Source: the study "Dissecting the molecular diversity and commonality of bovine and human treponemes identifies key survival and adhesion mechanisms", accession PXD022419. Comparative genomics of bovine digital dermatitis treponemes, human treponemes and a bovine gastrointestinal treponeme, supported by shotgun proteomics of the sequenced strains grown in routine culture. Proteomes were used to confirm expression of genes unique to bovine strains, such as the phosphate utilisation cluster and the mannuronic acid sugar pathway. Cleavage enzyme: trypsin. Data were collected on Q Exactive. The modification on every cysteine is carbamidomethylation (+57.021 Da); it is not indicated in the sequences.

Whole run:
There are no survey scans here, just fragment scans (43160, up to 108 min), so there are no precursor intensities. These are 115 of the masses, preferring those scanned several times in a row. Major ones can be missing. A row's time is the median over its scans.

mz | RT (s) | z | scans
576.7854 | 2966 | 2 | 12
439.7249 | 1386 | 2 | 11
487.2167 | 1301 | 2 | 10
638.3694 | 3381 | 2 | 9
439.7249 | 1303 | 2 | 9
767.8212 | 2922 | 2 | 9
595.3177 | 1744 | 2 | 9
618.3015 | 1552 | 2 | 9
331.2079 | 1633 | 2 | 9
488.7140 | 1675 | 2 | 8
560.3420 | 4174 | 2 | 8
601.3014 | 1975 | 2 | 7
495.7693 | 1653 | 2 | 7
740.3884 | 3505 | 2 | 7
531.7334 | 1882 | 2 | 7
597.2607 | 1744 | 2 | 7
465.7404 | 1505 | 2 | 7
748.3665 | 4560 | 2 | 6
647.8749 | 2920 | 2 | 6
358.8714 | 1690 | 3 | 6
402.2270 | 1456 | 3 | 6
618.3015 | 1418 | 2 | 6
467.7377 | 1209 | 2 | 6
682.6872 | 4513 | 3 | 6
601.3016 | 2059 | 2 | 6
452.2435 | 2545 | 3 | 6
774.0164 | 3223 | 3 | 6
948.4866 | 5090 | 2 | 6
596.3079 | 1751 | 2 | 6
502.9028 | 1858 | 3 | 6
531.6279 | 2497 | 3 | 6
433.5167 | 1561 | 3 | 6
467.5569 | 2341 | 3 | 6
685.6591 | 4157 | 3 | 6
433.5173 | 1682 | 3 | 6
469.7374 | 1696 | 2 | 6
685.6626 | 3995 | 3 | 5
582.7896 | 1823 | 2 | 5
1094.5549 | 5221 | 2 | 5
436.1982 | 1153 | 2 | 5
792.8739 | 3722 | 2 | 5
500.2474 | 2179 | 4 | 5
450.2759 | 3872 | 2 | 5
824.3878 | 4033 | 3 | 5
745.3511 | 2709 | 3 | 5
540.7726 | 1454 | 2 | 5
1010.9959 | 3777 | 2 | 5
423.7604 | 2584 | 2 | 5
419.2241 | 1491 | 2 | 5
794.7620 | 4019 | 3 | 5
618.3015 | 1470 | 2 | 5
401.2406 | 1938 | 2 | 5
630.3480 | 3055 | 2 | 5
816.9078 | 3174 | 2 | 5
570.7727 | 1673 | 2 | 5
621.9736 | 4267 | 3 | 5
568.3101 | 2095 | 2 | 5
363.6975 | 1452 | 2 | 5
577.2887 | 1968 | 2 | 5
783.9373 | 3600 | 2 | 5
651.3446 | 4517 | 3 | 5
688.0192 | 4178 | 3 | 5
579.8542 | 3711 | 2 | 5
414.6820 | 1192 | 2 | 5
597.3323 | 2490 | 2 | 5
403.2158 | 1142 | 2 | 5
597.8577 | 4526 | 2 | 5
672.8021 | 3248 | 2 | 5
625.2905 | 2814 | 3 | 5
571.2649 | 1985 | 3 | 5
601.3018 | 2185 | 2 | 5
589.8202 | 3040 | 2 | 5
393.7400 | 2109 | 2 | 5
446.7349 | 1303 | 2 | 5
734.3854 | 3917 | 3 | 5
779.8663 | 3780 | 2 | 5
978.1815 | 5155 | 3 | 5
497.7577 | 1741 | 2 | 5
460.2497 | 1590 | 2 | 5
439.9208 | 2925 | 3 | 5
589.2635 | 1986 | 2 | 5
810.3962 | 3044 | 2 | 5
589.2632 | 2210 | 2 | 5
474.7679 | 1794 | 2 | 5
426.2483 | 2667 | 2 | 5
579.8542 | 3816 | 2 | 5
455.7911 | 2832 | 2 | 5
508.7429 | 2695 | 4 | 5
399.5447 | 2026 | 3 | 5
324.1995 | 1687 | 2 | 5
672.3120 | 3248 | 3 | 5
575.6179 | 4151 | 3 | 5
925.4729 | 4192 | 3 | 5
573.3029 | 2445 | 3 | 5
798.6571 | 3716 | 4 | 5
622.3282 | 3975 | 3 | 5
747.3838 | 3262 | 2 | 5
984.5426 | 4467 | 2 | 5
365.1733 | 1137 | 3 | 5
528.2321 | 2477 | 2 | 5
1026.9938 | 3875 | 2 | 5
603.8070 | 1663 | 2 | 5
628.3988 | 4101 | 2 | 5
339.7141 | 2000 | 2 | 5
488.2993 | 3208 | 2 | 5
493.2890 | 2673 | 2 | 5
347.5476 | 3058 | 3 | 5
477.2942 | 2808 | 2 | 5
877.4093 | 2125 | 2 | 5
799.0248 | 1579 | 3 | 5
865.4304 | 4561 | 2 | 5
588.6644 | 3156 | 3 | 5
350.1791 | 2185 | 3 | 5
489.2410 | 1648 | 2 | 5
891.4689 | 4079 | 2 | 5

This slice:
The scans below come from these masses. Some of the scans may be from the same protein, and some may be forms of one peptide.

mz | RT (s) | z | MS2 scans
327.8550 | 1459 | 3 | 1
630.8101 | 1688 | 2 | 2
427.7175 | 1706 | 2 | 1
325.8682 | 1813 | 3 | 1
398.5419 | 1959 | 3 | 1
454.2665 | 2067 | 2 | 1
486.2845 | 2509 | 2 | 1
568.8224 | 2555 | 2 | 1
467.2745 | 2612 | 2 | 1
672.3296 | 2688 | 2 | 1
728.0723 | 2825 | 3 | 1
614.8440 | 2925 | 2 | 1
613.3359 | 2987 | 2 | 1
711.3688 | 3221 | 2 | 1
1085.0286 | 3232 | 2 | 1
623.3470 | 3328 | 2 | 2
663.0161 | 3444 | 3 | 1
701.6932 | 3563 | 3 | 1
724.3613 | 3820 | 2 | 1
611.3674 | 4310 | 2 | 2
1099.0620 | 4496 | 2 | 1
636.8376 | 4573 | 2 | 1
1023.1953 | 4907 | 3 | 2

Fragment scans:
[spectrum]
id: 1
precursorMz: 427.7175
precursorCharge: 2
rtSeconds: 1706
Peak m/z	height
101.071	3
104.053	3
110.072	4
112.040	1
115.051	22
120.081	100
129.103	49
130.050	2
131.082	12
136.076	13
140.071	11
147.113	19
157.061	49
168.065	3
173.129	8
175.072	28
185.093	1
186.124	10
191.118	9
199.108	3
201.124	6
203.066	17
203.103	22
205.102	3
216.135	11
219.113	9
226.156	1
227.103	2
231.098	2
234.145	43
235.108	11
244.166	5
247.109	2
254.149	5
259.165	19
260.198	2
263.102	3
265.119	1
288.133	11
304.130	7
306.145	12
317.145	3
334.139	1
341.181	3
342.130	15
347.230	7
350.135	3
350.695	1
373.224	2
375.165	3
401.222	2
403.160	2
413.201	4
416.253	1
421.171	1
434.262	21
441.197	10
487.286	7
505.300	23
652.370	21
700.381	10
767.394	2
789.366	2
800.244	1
Peak annotations:
  147.113 y1
  234.145 y2
  347.230 y3
  434.262 y4
  505.300 y5
  652.370 y6
  767.394 y7
  203.066 b2
  350.135 b3
  421.171 b4
  129.103 y1-H2O
  216.135 y2-H2O
  416.253 y4-H2O
  487.286 y5-H2O
  403.160 b4-H2O
  175.072 a2
  173.129 internal-SL-CO
  191.118 internal-FA-CO
  201.124 internal-SL
  219.113 internal-FA
  235.108 internal-DF-CO
  263.102 internal-DF
  288.133 internal-FAS-H2O
  306.145 internal-FAS
  334.139 internal-DFA
  120.081 Imm-F
Match: SDFASLSK
Confidence: very strong
Protein: ABC transporter ATP-binding protein (TPE_1914, S6A0V6, Treponema pedis)

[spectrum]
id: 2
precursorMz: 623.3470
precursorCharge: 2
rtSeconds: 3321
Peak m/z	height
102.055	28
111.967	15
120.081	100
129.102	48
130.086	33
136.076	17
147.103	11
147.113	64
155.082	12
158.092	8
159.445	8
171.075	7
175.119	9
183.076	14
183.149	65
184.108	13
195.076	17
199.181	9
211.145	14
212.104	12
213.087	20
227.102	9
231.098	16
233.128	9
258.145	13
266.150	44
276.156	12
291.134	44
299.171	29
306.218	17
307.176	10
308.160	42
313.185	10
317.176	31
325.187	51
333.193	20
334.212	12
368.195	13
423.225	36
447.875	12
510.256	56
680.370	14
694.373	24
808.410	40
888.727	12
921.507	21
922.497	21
Peak annotations:
  147.113 y1
  276.156 y2
  423.225 y3
  510.256 y4
  694.373 y6
  808.410 y7
  921.507 y8
  212.104 b2
  325.187 b3
  129.102 y1-H2O
  130.086 y1-NH3
  258.145 y2-H2O
  195.076 b2-NH3
  307.176 b3-H2O
  308.160 b3-NH3
  184.108 a2
  183.149 internal-PI-CO
  211.145 internal-PI
  299.171 internal-LNA
  102.055 Imm-E
  120.081 Imm-F
Match: NPILNALSFEK
Confidence: very strong
Protein: 1-deoxy-D-xylulose 5-phosphate reductoisomerase (dxr, S5ZW97, Treponema pedis)

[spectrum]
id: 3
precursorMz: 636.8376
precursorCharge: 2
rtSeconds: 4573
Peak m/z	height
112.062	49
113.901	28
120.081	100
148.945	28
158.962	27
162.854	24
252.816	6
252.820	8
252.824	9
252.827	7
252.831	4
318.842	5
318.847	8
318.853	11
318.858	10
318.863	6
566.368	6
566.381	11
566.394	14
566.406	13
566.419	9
Peak annotations: no ion series assigned
Match: none found

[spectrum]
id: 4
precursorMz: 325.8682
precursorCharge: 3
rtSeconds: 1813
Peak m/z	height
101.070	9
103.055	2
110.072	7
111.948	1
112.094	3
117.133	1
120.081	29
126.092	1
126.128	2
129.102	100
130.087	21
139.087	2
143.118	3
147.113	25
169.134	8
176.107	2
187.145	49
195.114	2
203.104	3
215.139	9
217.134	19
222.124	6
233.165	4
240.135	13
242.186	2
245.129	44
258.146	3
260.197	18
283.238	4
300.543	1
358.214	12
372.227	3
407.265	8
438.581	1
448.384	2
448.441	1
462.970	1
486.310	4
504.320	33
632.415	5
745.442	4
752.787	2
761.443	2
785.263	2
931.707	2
Peak annotations:
  147.113 y1
  260.197 y2
  407.265 y3
  504.320 y4
  632.415 y5
  215.139 b2
  129.102 y1-H2O
  130.087 y1-NH3
  242.186 y2-H2O
  486.310 y4-H2O
  372.227 y6-H2O++
  187.145 a2
  217.134 internal-PF-CO
  240.135 internal-EK-H2O
  245.129 internal-PF
  258.146 internal-EK
  358.214 internal-PFI
  120.081 Imm-F
Match: TLEKPFIK
Confidence: very strong
Protein: Adenosine deaminase (TPE_0783, S6A863, Treponema pedis)

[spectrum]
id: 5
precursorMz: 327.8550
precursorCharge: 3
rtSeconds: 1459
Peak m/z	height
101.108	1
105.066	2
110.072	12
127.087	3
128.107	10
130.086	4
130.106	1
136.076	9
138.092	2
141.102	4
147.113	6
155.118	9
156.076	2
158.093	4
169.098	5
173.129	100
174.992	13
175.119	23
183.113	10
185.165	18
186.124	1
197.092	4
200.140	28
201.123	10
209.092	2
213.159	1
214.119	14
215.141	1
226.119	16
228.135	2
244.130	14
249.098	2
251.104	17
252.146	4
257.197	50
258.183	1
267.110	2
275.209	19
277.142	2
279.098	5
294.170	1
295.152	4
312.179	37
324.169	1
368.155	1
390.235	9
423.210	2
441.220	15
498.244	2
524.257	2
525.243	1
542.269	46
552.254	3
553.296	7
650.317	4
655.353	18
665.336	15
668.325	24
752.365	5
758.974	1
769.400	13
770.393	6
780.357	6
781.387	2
Peak annotations:
  175.119 y1
  312.179 y2
  441.220 y3
  542.269 y4
  655.353 y5
  769.400 y6
  213.159 b2
  158.093 y1-NH3
  294.170 y2-H2O
  295.152 y2-NH3
  423.210 y3-H2O
  524.257 y4-H2O
  525.243 y4-NH3
  752.365 y6-NH3
  185.165 a2
  368.155 internal-TEH
  110.072 Imm-H
Match: IVNLTEHR
Confidence: very strong
Protein: ABC transporter ATP-binding protein (TPE_1914, S6A0V6, Treponema pedis)

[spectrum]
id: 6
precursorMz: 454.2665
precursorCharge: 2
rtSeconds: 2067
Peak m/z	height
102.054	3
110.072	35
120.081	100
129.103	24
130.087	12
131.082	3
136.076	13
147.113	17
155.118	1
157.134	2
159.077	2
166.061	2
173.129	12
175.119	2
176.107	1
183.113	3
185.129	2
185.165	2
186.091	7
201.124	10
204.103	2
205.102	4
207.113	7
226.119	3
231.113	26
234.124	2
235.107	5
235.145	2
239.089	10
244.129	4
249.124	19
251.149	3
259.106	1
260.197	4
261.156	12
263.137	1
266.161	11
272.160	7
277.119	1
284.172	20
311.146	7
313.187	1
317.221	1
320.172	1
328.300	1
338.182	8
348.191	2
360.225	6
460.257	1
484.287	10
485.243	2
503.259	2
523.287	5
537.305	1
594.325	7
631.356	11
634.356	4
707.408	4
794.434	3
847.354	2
Peak annotations:
  147.113 y1
  261.156 y2
  360.225 y3
  523.287 y4
  594.325 y5
  707.408 y6
  794.434 y7
  201.124 b2
  129.103 y1-H2O
  130.087 y1-NH3
  244.129 y2-NH3
  183.113 b2-H2O
  173.129 a2
  272.160 internal-SLA
  348.191 internal-LAY
  136.076 Imm-Y
Match: ISLAYVNK
Confidence: very strong
Protein: Choline/ethanolamine kinase (TPHV1_100007, A0A0B7GT37, Treponema phagedenis)

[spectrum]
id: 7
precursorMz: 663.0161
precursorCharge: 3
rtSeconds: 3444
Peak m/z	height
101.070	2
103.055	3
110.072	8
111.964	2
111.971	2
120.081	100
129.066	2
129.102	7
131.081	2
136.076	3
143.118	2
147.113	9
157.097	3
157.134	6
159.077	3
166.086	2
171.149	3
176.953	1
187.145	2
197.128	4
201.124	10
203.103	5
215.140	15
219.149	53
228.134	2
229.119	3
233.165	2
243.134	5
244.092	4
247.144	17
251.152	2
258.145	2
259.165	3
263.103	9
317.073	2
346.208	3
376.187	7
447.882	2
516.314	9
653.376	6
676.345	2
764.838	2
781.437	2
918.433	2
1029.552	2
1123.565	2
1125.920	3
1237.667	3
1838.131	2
Peak annotations:
  147.113 y1
  346.208 y4
  516.314 y6
  653.376 y7
  781.437 y8
  676.345 y13++
  247.144 b2
  376.187 b3
  129.102 y1-H2O
  201.124 y2-NH3
  219.149 a2
  129.066 internal-GA
  215.140 internal-EI-CO
  228.134 internal-LN
  229.119 internal-VE
  243.134 internal-EI
  244.092 internal-NE
  263.103 internal-FD
  101.070 Imm-Q
  110.072 Imm-H
  120.081 Imm-F
Match: FVEIFDLNEVQHGIGAAK
Confidence: very strong
Protein: Adenosine deaminase (TPE_0783, S6A863, Treponema pedis)

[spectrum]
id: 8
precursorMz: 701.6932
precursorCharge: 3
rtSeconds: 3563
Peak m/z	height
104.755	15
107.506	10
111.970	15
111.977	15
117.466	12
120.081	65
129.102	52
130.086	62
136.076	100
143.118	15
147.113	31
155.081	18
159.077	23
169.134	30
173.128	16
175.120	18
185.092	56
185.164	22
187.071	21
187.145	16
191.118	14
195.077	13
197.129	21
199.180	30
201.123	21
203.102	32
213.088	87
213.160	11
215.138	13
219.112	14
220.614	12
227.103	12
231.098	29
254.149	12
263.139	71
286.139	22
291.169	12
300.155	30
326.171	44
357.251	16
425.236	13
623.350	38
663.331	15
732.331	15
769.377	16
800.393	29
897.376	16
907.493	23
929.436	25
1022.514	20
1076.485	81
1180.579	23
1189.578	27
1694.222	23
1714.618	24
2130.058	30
Peak annotations:
  147.113 y1
  291.169 y3
  663.331 y7
  800.393 y8
  929.436 y9
  1076.485 y10
  1189.578 y11
  231.098 b2
  129.102 y1-H2O
  130.086 y1-NH3
  213.088 b2-H2O
  326.171 b3-H2O
  425.236 b4-H2O
  203.102 a2
  300.155 internal-GEL
  120.081 Imm-F
Match: ETIVTAGELIFEHAAETGSK
Confidence: strong
Protein: 1-deoxy-D-xylulose 5-phosphate reductoisomerase (dxr, S5ZW97, Treponema pedis)

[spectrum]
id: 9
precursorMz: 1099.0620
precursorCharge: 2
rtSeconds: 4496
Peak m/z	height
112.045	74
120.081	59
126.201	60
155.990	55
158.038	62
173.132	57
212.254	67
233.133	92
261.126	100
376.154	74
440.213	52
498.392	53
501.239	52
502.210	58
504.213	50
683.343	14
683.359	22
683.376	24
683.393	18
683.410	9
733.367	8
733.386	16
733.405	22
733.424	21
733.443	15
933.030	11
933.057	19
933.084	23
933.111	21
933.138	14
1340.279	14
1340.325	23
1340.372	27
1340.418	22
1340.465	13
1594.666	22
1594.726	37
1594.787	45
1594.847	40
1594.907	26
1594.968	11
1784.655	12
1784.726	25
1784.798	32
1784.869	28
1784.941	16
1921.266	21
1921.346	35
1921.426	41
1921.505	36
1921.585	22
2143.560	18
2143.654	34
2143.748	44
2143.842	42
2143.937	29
Peak annotations:
  683.376 y5
  1594.847 y14
  261.126 b2
  376.154 b3
  504.213 b5
  440.213 b5-CH4SO
  233.133 a2
  120.081 Imm-F
Match: M[Oxidation]LDAGVPISIGTDDILFFEK
Confidence: strong
Protein: Adenosine deaminase (TPE_0783, S6A863, Treponema pedis)

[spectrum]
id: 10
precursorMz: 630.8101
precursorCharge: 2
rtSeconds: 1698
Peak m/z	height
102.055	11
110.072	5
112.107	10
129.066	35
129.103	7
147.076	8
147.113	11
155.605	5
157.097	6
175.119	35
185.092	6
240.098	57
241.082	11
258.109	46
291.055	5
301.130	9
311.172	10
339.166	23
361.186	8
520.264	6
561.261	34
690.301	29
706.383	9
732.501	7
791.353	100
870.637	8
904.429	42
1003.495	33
Peak annotations:
  175.119 y1
  361.186 y3
  561.261 y5
  690.301 y6
  791.353 y7
  904.429 y8
  1003.495 y9
  258.109 b2
  240.098 b2-H2O
  241.082 b2-NH3
  339.166 b3-H2O
  102.055 a1
Match: EQVITEAEADR
Confidence: very strong
Protein: Adenosine deaminase (TPE_0783, S6A863, Treponema pedis)

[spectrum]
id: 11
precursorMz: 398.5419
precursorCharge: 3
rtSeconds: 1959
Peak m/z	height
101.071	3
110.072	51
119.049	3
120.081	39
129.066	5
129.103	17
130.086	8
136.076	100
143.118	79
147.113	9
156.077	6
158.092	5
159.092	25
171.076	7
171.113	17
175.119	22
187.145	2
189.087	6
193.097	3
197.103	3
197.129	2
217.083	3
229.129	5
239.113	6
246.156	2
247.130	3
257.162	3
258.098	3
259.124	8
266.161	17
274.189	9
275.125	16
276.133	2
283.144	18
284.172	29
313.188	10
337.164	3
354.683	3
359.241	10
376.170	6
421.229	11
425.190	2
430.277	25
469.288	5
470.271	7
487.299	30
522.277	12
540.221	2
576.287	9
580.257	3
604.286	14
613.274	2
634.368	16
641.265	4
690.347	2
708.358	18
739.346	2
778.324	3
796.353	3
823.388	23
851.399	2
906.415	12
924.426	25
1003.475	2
Peak annotations:
  147.113 y1
  284.172 y2
  421.229 y3
  522.277 y4
  708.358 y5
  354.683 y5++
  823.388 y6
  924.426 y7
  130.086 y1-NH3
  266.161 y2-H2O
  690.347 y5-H2O
  906.415 y7-H2O
  129.103 a2
  376.170 internal-THH
  425.190 internal-WTH
  540.221 internal-DWTH
  110.072 Imm-H
  159.092 Imm-W
Match: VGLTDWTHHK
Confidence: strong
Protein: ABC transporter ATP-binding protein (TPE_1914, S6A0V6, Treponema pedis)

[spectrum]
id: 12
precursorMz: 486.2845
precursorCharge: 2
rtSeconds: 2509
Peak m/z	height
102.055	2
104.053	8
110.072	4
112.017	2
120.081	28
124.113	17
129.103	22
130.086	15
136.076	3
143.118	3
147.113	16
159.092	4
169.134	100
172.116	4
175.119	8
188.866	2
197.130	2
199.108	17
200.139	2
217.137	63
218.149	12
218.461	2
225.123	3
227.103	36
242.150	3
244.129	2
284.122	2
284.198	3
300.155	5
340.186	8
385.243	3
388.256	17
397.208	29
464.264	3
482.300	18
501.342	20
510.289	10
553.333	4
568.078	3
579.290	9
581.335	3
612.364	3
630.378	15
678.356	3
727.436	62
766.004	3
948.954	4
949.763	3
Peak annotations:
  147.113 y1
  218.149 y2
  388.256 y4
  501.342 y5
  630.378 y6
  727.436 y7
  129.103 y1-H2O
  130.086 y1-NH3
  200.139 y2-H2O
  612.364 y6-H2O
  217.137 a2
  242.150 internal-GIA
  284.198 internal-LGI
  300.155 internal-ELG
  340.186 internal-PEL
  397.208 internal-PELG
  510.289 internal-PELGI
  102.055 Imm-E
  104.053 Imm-M
Match: IMPELGIAK
Confidence: very strong
Protein: Adenosine deaminase (TPE_0783, S6A863, Treponema pedis)

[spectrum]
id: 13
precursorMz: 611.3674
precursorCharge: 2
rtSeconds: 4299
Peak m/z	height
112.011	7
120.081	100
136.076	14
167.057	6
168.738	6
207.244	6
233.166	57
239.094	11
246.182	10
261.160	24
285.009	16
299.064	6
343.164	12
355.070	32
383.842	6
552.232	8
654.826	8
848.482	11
Peak annotations:
  246.182 y2
  848.482 y7
  261.160 b2
  233.166 a2
  343.164 internal-IDN
  120.081 Imm-F
Match: FLLFIDNLVK
Confidence: weak
Protein: Adenosine deaminase (TPE_0783, S6A863, Treponema pedis), if the peptide is right

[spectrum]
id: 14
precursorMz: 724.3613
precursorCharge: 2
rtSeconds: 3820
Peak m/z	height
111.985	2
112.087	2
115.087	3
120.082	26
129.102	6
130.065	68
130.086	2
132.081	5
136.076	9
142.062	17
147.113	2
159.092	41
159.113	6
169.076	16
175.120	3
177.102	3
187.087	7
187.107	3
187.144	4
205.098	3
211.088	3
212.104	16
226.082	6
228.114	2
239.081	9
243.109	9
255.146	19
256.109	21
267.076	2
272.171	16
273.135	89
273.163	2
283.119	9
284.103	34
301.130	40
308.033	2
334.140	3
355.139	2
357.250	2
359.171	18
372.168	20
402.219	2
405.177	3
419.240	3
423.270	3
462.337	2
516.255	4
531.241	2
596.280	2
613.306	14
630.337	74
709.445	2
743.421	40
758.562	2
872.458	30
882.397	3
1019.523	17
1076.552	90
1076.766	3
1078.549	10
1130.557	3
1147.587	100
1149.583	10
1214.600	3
Peak annotations:
  175.120 y1
  272.171 y2
  419.240 y3
  630.337 y5
  743.421 y6
  872.458 y7
  1019.523 y8
  1076.552 y9
  1147.587 y10
  301.130 b2
  372.168 b3
  255.146 y2-NH3
  402.219 y3-NH3
  516.255 y4-NH3
  613.306 y5-NH3
  1130.557 y10-NH3
  283.119 b2-H2O
  284.103 b2-NH3
  355.139 b3-NH3
  273.135 a2
  177.102 internal-GF-CO
  205.098 internal-GF
  212.104 internal-PN
  334.140 internal-GFE
  359.171 internal-PNF
  405.177 internal-AGFE
  112.087 Imm-R-NH3
  120.082 Imm-F
  159.092 Imm-W
Match: NWAGFEIPNFPR
Confidence: very strong
Protein: Adenosine deaminase (TPE_0783, S6A863, Treponema pedis)

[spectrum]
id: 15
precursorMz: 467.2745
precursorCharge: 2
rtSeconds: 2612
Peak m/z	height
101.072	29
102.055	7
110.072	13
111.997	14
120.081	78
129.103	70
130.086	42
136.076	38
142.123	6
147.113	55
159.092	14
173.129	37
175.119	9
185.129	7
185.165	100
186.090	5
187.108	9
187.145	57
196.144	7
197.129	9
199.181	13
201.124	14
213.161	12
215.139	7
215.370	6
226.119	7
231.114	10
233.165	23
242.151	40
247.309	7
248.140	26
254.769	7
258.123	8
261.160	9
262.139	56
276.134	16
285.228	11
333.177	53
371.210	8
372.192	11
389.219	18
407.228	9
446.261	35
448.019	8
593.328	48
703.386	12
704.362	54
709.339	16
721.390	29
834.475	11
Peak annotations:
  147.113 y1
  262.139 y2
  333.177 y3
  446.261 y4
  593.328 y5
  721.390 y6
  834.475 y7
  213.161 b2
  129.103 y1-H2O
  130.086 y1-NH3
  703.386 y6-H2O
  704.362 y6-NH3
  185.165 a2
  185.129 internal-LA
  233.165 internal-FL-CO
  242.151 internal-LQ
  248.140 internal-QF-CO
  261.160 internal-FL
  276.134 internal-QF
  389.219 internal-LQF
  101.072 Imm-Q
  120.081 Imm-F
Match: VLQFLADK
Confidence: very strong
Protein: Adenosine deaminase (TPE_0783, S6A863, Treponema pedis)

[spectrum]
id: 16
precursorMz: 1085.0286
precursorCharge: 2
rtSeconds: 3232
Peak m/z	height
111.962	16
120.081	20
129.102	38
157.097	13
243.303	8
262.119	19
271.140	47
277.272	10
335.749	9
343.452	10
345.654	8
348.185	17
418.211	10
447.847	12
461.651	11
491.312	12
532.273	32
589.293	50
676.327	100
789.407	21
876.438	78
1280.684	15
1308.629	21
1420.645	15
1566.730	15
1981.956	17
Peak annotations:
  348.185 y4
  532.273 y6
  589.293 y7
  676.327 y8
  789.407 y9
  876.438 y10
  1308.629 y14
  157.097 b2
  271.140 b3
  418.211 b4
  129.102 a2
  262.119 internal-NF
  120.081 Imm-F
Match: GVNFSVEQGEFVSISGPSGSGK
Confidence: strong
Protein: ABC transporter ATP-binding protein (TPE_1914, S6A0V6, Treponema pedis)

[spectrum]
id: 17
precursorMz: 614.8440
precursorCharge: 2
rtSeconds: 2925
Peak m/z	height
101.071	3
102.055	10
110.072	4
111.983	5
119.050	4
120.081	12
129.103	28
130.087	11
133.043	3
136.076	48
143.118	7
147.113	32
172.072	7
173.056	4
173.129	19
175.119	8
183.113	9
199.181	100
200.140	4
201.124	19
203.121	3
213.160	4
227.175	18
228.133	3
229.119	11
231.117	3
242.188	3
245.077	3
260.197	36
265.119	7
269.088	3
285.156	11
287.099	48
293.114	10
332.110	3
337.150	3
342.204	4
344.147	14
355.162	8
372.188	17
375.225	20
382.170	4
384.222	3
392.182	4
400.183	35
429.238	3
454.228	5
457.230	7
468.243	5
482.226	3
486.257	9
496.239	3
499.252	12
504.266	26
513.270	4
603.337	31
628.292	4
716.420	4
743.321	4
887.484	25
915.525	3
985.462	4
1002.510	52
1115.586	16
Peak annotations:
  147.113 y1
  260.197 y2
  375.225 y3
  504.266 y4
  603.337 y5
  716.420 y6
  887.484 y8
  1002.510 y9
  1115.586 y10
  227.175 b2
  342.204 b3
  513.270 b5
  129.103 y1-H2O
  130.087 y1-NH3
  242.188 y2-H2O
  486.257 y4-H2O
  496.239 b5-NH3
  199.181 a2
  172.072 internal-GN
  173.056 internal-DG
  200.140 internal-NI-CO
  201.124 internal-LD-CO
  213.160 internal-IV
  228.133 internal-NI
  229.119 internal-LD
  245.077 internal-ED
  285.156 internal-GNI
  287.099 internal-DGN
  344.147 internal-VED
  384.222 internal-GNIV
  400.183 internal-LDGN
  457.230 internal-IVED
  102.055 Imm-E
Match: ILDGNIVEDIK
Confidence: very strong
Protein: ABC transporter ATP-binding protein (TPE_1914, S6A0V6, Treponema pedis)

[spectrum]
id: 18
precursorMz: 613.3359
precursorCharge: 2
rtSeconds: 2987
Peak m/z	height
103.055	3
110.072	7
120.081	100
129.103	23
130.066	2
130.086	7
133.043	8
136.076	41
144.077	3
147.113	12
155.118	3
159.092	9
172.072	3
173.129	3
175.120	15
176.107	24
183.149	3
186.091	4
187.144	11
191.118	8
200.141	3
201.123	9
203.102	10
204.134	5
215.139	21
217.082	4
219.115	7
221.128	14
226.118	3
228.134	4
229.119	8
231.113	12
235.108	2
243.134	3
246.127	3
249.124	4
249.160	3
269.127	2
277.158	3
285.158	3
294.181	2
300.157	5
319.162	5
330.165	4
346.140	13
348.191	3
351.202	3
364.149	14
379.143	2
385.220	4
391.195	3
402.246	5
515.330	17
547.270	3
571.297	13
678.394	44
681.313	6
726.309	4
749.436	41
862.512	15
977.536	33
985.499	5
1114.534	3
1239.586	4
Peak annotations:
  175.120 y1
  402.246 y3
  515.330 y4
  678.394 y5
  749.436 y6
  862.512 y7
  977.536 y8
  249.124 b2
  364.149 b3
  385.220 y3-NH3
  231.113 b2-H2O
  346.140 b3-H2O
  221.128 a2
  200.141 internal-VQ-CO
  201.123 internal-DL-CO
  217.082 internal-TD
  228.134 internal-VQ
  229.119 internal-DL
  235.108 internal-AY
  249.160 internal-YI-CO
  277.158 internal-YI
  300.157 internal-DLA
  330.165 internal-TDL
  348.191 internal-LAY
  120.081 Imm-F
  136.076 Imm-Y
Match: FTDLAYIVQR
Confidence: very strong
Protein: 1-deoxy-D-xylulose 5-phosphate reductoisomerase (dxr, S5ZW97, Treponema pedis)

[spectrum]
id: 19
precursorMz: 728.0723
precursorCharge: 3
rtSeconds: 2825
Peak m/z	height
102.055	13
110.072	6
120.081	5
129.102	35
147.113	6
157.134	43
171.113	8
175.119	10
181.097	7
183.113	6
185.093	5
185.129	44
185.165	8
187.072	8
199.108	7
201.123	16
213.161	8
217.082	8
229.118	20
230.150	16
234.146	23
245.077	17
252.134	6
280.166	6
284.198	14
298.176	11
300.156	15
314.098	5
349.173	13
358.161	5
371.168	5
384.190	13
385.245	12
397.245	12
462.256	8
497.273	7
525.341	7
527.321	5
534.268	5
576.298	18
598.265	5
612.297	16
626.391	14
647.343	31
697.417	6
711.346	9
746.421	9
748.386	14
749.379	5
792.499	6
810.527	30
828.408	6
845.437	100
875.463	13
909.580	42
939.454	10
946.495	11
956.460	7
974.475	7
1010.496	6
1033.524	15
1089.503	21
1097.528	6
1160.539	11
Peak annotations:
  147.113 y1
  234.146 y2
  349.173 y3
  462.256 y4
  576.298 y5
  647.343 y6
  748.386 y7
  845.437 y8
  974.475 y9
  1089.503 y10
  1160.539 y11
  185.129 b2
  284.198 b3
  385.245 b4
  697.417 b7
  909.580 b9
  129.102 y1-H2O
  828.408 y8-NH3
  956.460 y9-H2O
  792.499 b8-H2O
  397.245 b8-NH3++
  157.134 a2
  171.113 internal-PT-CO
  181.097 internal-PT-H2O
  183.113 internal-VT-H2O
  185.093 internal-PS
  185.165 internal-LV-CO
  187.072 internal-AD
  199.108 internal-PT
  201.123 internal-VT
  213.161 internal-LV
  217.082 internal-DE-CO
  230.150 internal-TK
  245.077 internal-DE
  280.166 internal-PSI-H2O
  298.176 internal-PSI
  300.156 internal-LAD
  384.190 internal-PTAN
  497.273 internal-PTANL
  612.297 internal-PTANLD
  102.055 Imm-E
Match: ALVTKPSIVLADEPTANLDSK
Confidence: very strong
Protein: ABC transporter ATP-binding protein (TPE_1914, S6A0V6, Treponema pedis)
Likely co-fragmented peptide: LDESAEVIM[Oxidation]FER/2 at m/z 727.85, with y1 175.119, b2 229.118, b3 358.161, y4 598.265, y5 711.346, y8 1010.496, y9 1097.528

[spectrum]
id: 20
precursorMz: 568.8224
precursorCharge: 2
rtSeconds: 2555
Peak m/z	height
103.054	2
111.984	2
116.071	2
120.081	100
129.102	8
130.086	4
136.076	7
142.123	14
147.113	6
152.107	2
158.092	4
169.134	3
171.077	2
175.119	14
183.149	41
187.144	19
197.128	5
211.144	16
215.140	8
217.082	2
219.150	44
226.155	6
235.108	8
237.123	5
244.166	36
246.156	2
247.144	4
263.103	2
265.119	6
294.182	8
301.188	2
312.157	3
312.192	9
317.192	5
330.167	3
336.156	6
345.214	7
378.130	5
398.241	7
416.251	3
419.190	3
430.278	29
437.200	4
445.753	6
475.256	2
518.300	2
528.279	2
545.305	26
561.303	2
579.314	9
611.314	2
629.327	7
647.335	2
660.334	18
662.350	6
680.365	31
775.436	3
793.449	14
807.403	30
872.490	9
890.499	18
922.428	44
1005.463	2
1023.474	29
Peak annotations:
  147.113 y1
  244.166 y2
  345.214 y3
  416.251 y4
  579.314 y5
  680.365 y6
  793.449 y7
  890.499 y8
  445.753 y8++
  247.144 b2
  129.102 y1-H2O
  130.086 y1-NH3
  226.155 y2-H2O
  398.241 y4-H2O
  561.303 y5-H2O
  662.350 y6-H2O
  775.436 y7-H2O
  872.490 y8-H2O
  219.150 a2
  169.134 internal-VP-CO
  183.149 internal-PL-CO
  197.128 internal-VP
  211.144 internal-PL
  235.108 internal-YA
  237.123 internal-TY-CO
  265.119 internal-TY
  294.182 internal-PLT-H2O
  312.192 internal-PLT
  336.156 internal-TYA
  437.200 internal-TYAT
  475.256 internal-PLTY
  120.081 Imm-F
  136.076 Imm-Y
Match: FVPLTYATPK
Confidence: very strong
Protein: Choline/ethanolamine kinase (TPHV1_100007, A0A0B7GT37, Treponema phagedenis)
Likely co-fragmented peptide: ITDFDDLAAR/2 at m/z 568.78, with y1 175.119, b2 215.140, y2 246.156, y3 317.192, b3 330.167, y4 430.278, y5 545.305, y6 660.334, y7 807.403, y8 922.428, y9 1023.474

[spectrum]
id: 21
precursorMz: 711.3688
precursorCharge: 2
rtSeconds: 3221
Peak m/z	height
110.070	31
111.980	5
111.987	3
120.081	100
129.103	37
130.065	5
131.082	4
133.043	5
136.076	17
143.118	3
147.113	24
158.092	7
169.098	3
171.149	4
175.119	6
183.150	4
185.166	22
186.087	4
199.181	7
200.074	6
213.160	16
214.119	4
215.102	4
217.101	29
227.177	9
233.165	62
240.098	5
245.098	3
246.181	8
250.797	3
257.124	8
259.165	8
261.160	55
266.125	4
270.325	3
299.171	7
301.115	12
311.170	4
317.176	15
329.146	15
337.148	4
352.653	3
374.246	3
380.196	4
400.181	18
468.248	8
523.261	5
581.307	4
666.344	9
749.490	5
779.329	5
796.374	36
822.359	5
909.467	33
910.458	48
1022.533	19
Peak annotations:
  175.119 y1
  523.261 y5
  796.374 y8
  909.467 y9
  1022.533 y10
  215.102 b2
  329.146 b3
  400.181 b4
  158.092 y1-NH3
  299.171 internal-NAI
  301.115 internal-DNA
  120.081 Imm-F
Match: VDNAIIMAAGFGSR
Confidence: very strong
Protein: Choline/ethanolamine kinase (TPHV1_100007, A0A0B7GT37, Treponema phagedenis)

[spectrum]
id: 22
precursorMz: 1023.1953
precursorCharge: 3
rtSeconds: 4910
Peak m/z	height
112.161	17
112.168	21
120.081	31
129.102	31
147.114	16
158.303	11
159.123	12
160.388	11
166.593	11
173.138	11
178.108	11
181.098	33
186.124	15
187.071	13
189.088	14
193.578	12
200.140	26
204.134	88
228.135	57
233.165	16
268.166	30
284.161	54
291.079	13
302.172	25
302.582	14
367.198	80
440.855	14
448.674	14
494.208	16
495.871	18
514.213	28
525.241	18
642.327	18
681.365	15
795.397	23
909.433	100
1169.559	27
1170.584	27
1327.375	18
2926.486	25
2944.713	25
Peak annotations:
  147.114 y1
  204.134 y2
  367.198 y3
  284.161 y5++
  681.365 y6
  795.397 y7
  909.433 y8
  189.088 b2
  302.172 b3
  129.102 y1-H2O
  186.124 y2-H2O
  642.327 b6-H2O
  187.071 internal-EG
  200.140 internal-LN-CO
  228.135 internal-LN
  514.213 internal-PTEGE
  120.081 Imm-F
Match: STILNMIGLIDTPTEGELFINNNSIYGK
Confidence: strong
Protein: ABC transporter ATP-binding protein (TPE_1914, S6A0V6, Treponema pedis)

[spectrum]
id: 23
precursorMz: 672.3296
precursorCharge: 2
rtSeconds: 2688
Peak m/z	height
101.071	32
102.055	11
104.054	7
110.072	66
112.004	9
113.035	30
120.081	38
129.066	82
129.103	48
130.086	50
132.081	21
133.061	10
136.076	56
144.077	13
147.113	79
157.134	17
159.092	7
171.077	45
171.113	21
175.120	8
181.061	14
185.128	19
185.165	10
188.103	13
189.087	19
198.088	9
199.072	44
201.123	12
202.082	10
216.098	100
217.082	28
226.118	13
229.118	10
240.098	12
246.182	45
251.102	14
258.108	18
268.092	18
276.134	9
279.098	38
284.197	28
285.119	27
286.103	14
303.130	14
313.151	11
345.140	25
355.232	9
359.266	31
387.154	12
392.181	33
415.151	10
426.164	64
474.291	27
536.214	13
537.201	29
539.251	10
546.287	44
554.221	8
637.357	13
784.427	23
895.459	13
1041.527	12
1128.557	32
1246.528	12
Peak annotations:
  147.113 y1
  246.182 y2
  359.266 y3
  474.291 y4
  637.357 y5
  784.427 y6
  1041.527 y8
  1128.557 y9
  216.098 b2
  303.130 b3
  129.103 y1-H2O
  130.086 y1-NH3
  895.459 y7-NH3
  198.088 b2-H2O
  199.072 b2-NH3
  285.119 b3-H2O
  286.103 b3-NH3
  415.151 b4-NH3
  188.103 a2
  189.087 internal-SE-CO
  201.123 internal-DL-CO
  202.082 internal-NS
  217.082 internal-SE
  229.118 internal-DL
  240.098 internal-EQ-H2O
  251.102 internal-YD-CO
  258.108 internal-EQ
  276.134 internal-QF
  279.098 internal-YD
  345.140 internal-SEQ
  392.181 internal-YDL
  426.164 internal-FYD
  539.251 internal-FYDL
  554.221 internal-QFYD
  101.071 Imm-Q
  102.055 Imm-E
  120.081 Imm-F
  136.076 Imm-Y
Match: TNSEQFYDLVK
Confidence: very strong
Protein: Adenosine deaminase (TPE_0783, S6A863, Treponema pedis)

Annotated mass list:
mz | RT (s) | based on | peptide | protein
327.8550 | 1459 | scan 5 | IVNLTEHR | ABC transporter ATP-binding protein (S6A0V6)
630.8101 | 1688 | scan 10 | EQVITEAEADR | Adenosine deaminase (S6A863)
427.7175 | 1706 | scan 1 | SDFASLSK | ABC transporter ATP-binding protein (S6A0V6)
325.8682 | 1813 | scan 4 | TLEKPFIK | Adenosine deaminase (S6A863)
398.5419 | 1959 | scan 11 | VGLTDWTHHK | ABC transporter ATP-binding protein (S6A0V6)
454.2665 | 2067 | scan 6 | ISLAYVNK | Choline/ethanolamine kinase (A0A0B7GT37)
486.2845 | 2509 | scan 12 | IMPELGIAK | Adenosine deaminase (S6A863)
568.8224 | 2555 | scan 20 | FVPLTYATPK | Choline/ethanolamine kinase (A0A0B7GT37)
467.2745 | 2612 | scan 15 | VLQFLADK | Adenosine deaminase (S6A863)
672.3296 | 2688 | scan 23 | TNSEQFYDLVK | Adenosine deaminase (S6A863)
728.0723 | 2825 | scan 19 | ALVTKPSIVLADEPTANLDSK | ABC transporter ATP-binding protein (S6A0V6)
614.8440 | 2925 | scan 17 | ILDGNIVEDIK | ABC transporter ATP-binding protein (S6A0V6)
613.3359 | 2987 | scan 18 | FTDLAYIVQR | dxr
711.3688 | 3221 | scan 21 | VDNAIIMAAGFGSR | Choline/ethanolamine kinase (A0A0B7GT37)
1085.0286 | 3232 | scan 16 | GVNFSVEQGEFVSISGPSGSGK | ABC transporter ATP-binding protein (S6A0V6)
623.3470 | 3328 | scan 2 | NPILNALSFEK | dxr
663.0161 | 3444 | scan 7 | FVEIFDLNEVQHGIGAAK | Adenosine deaminase (S6A863)
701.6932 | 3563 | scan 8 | ETIVTAGELIFEHAAETGSK | dxr
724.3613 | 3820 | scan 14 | NWAGFEIPNFPR | Adenosine deaminase (S6A863)
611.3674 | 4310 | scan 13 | FLLFIDNLVK (uncertain) | Adenosine deaminase (S6A863), if the peptide is right
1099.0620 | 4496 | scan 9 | M[Oxidation]LDAGVPISIGTDDILFFEK | Adenosine deaminase (S6A863)
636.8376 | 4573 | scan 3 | unknown | -
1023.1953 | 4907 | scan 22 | STILNMIGLIDTPTEGELFINNNSIYGK | ABC transporter ATP-binding protein (S6A0V6)

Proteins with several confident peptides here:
- Scans 1, 5, 11, 16, 17, 19 and 22: 7 peptides of ABC transporter ATP-binding protein (TPE_1914, S6A0V6, Treponema pedis). These scans cover residues 25-82, 152-161, 178-198, 227-234 and 237-247 of its 250 residues.
- Scans 2, 8 and 18: 3 peptides of 1-deoxy-D-xylulose 5-phosphate reductoisomerase (dxr, S5ZW97, Treponema pedis). These scans cover residues 110-129, 252-262 and 327-336 of its 371 residues.
- Scans 4, 7, 9, 10, 12, 14, 15 and 23: 8 peptides of Adenosine deaminase (TPE_0783, S6A863, Treponema pedis). These scans cover residues 30-41, 122-138, 197-214, 218-225 and 253-294 of its 299 residues. Scan 13 may belong here too.
- Scans 6, 20 and 21: 3 peptides of Choline/ethanolamine kinase (TPHV1_100007, A0A0B7GT37, Treponema phagedenis). These scans cover residues 32-39 and 76-99 of its 599 residues.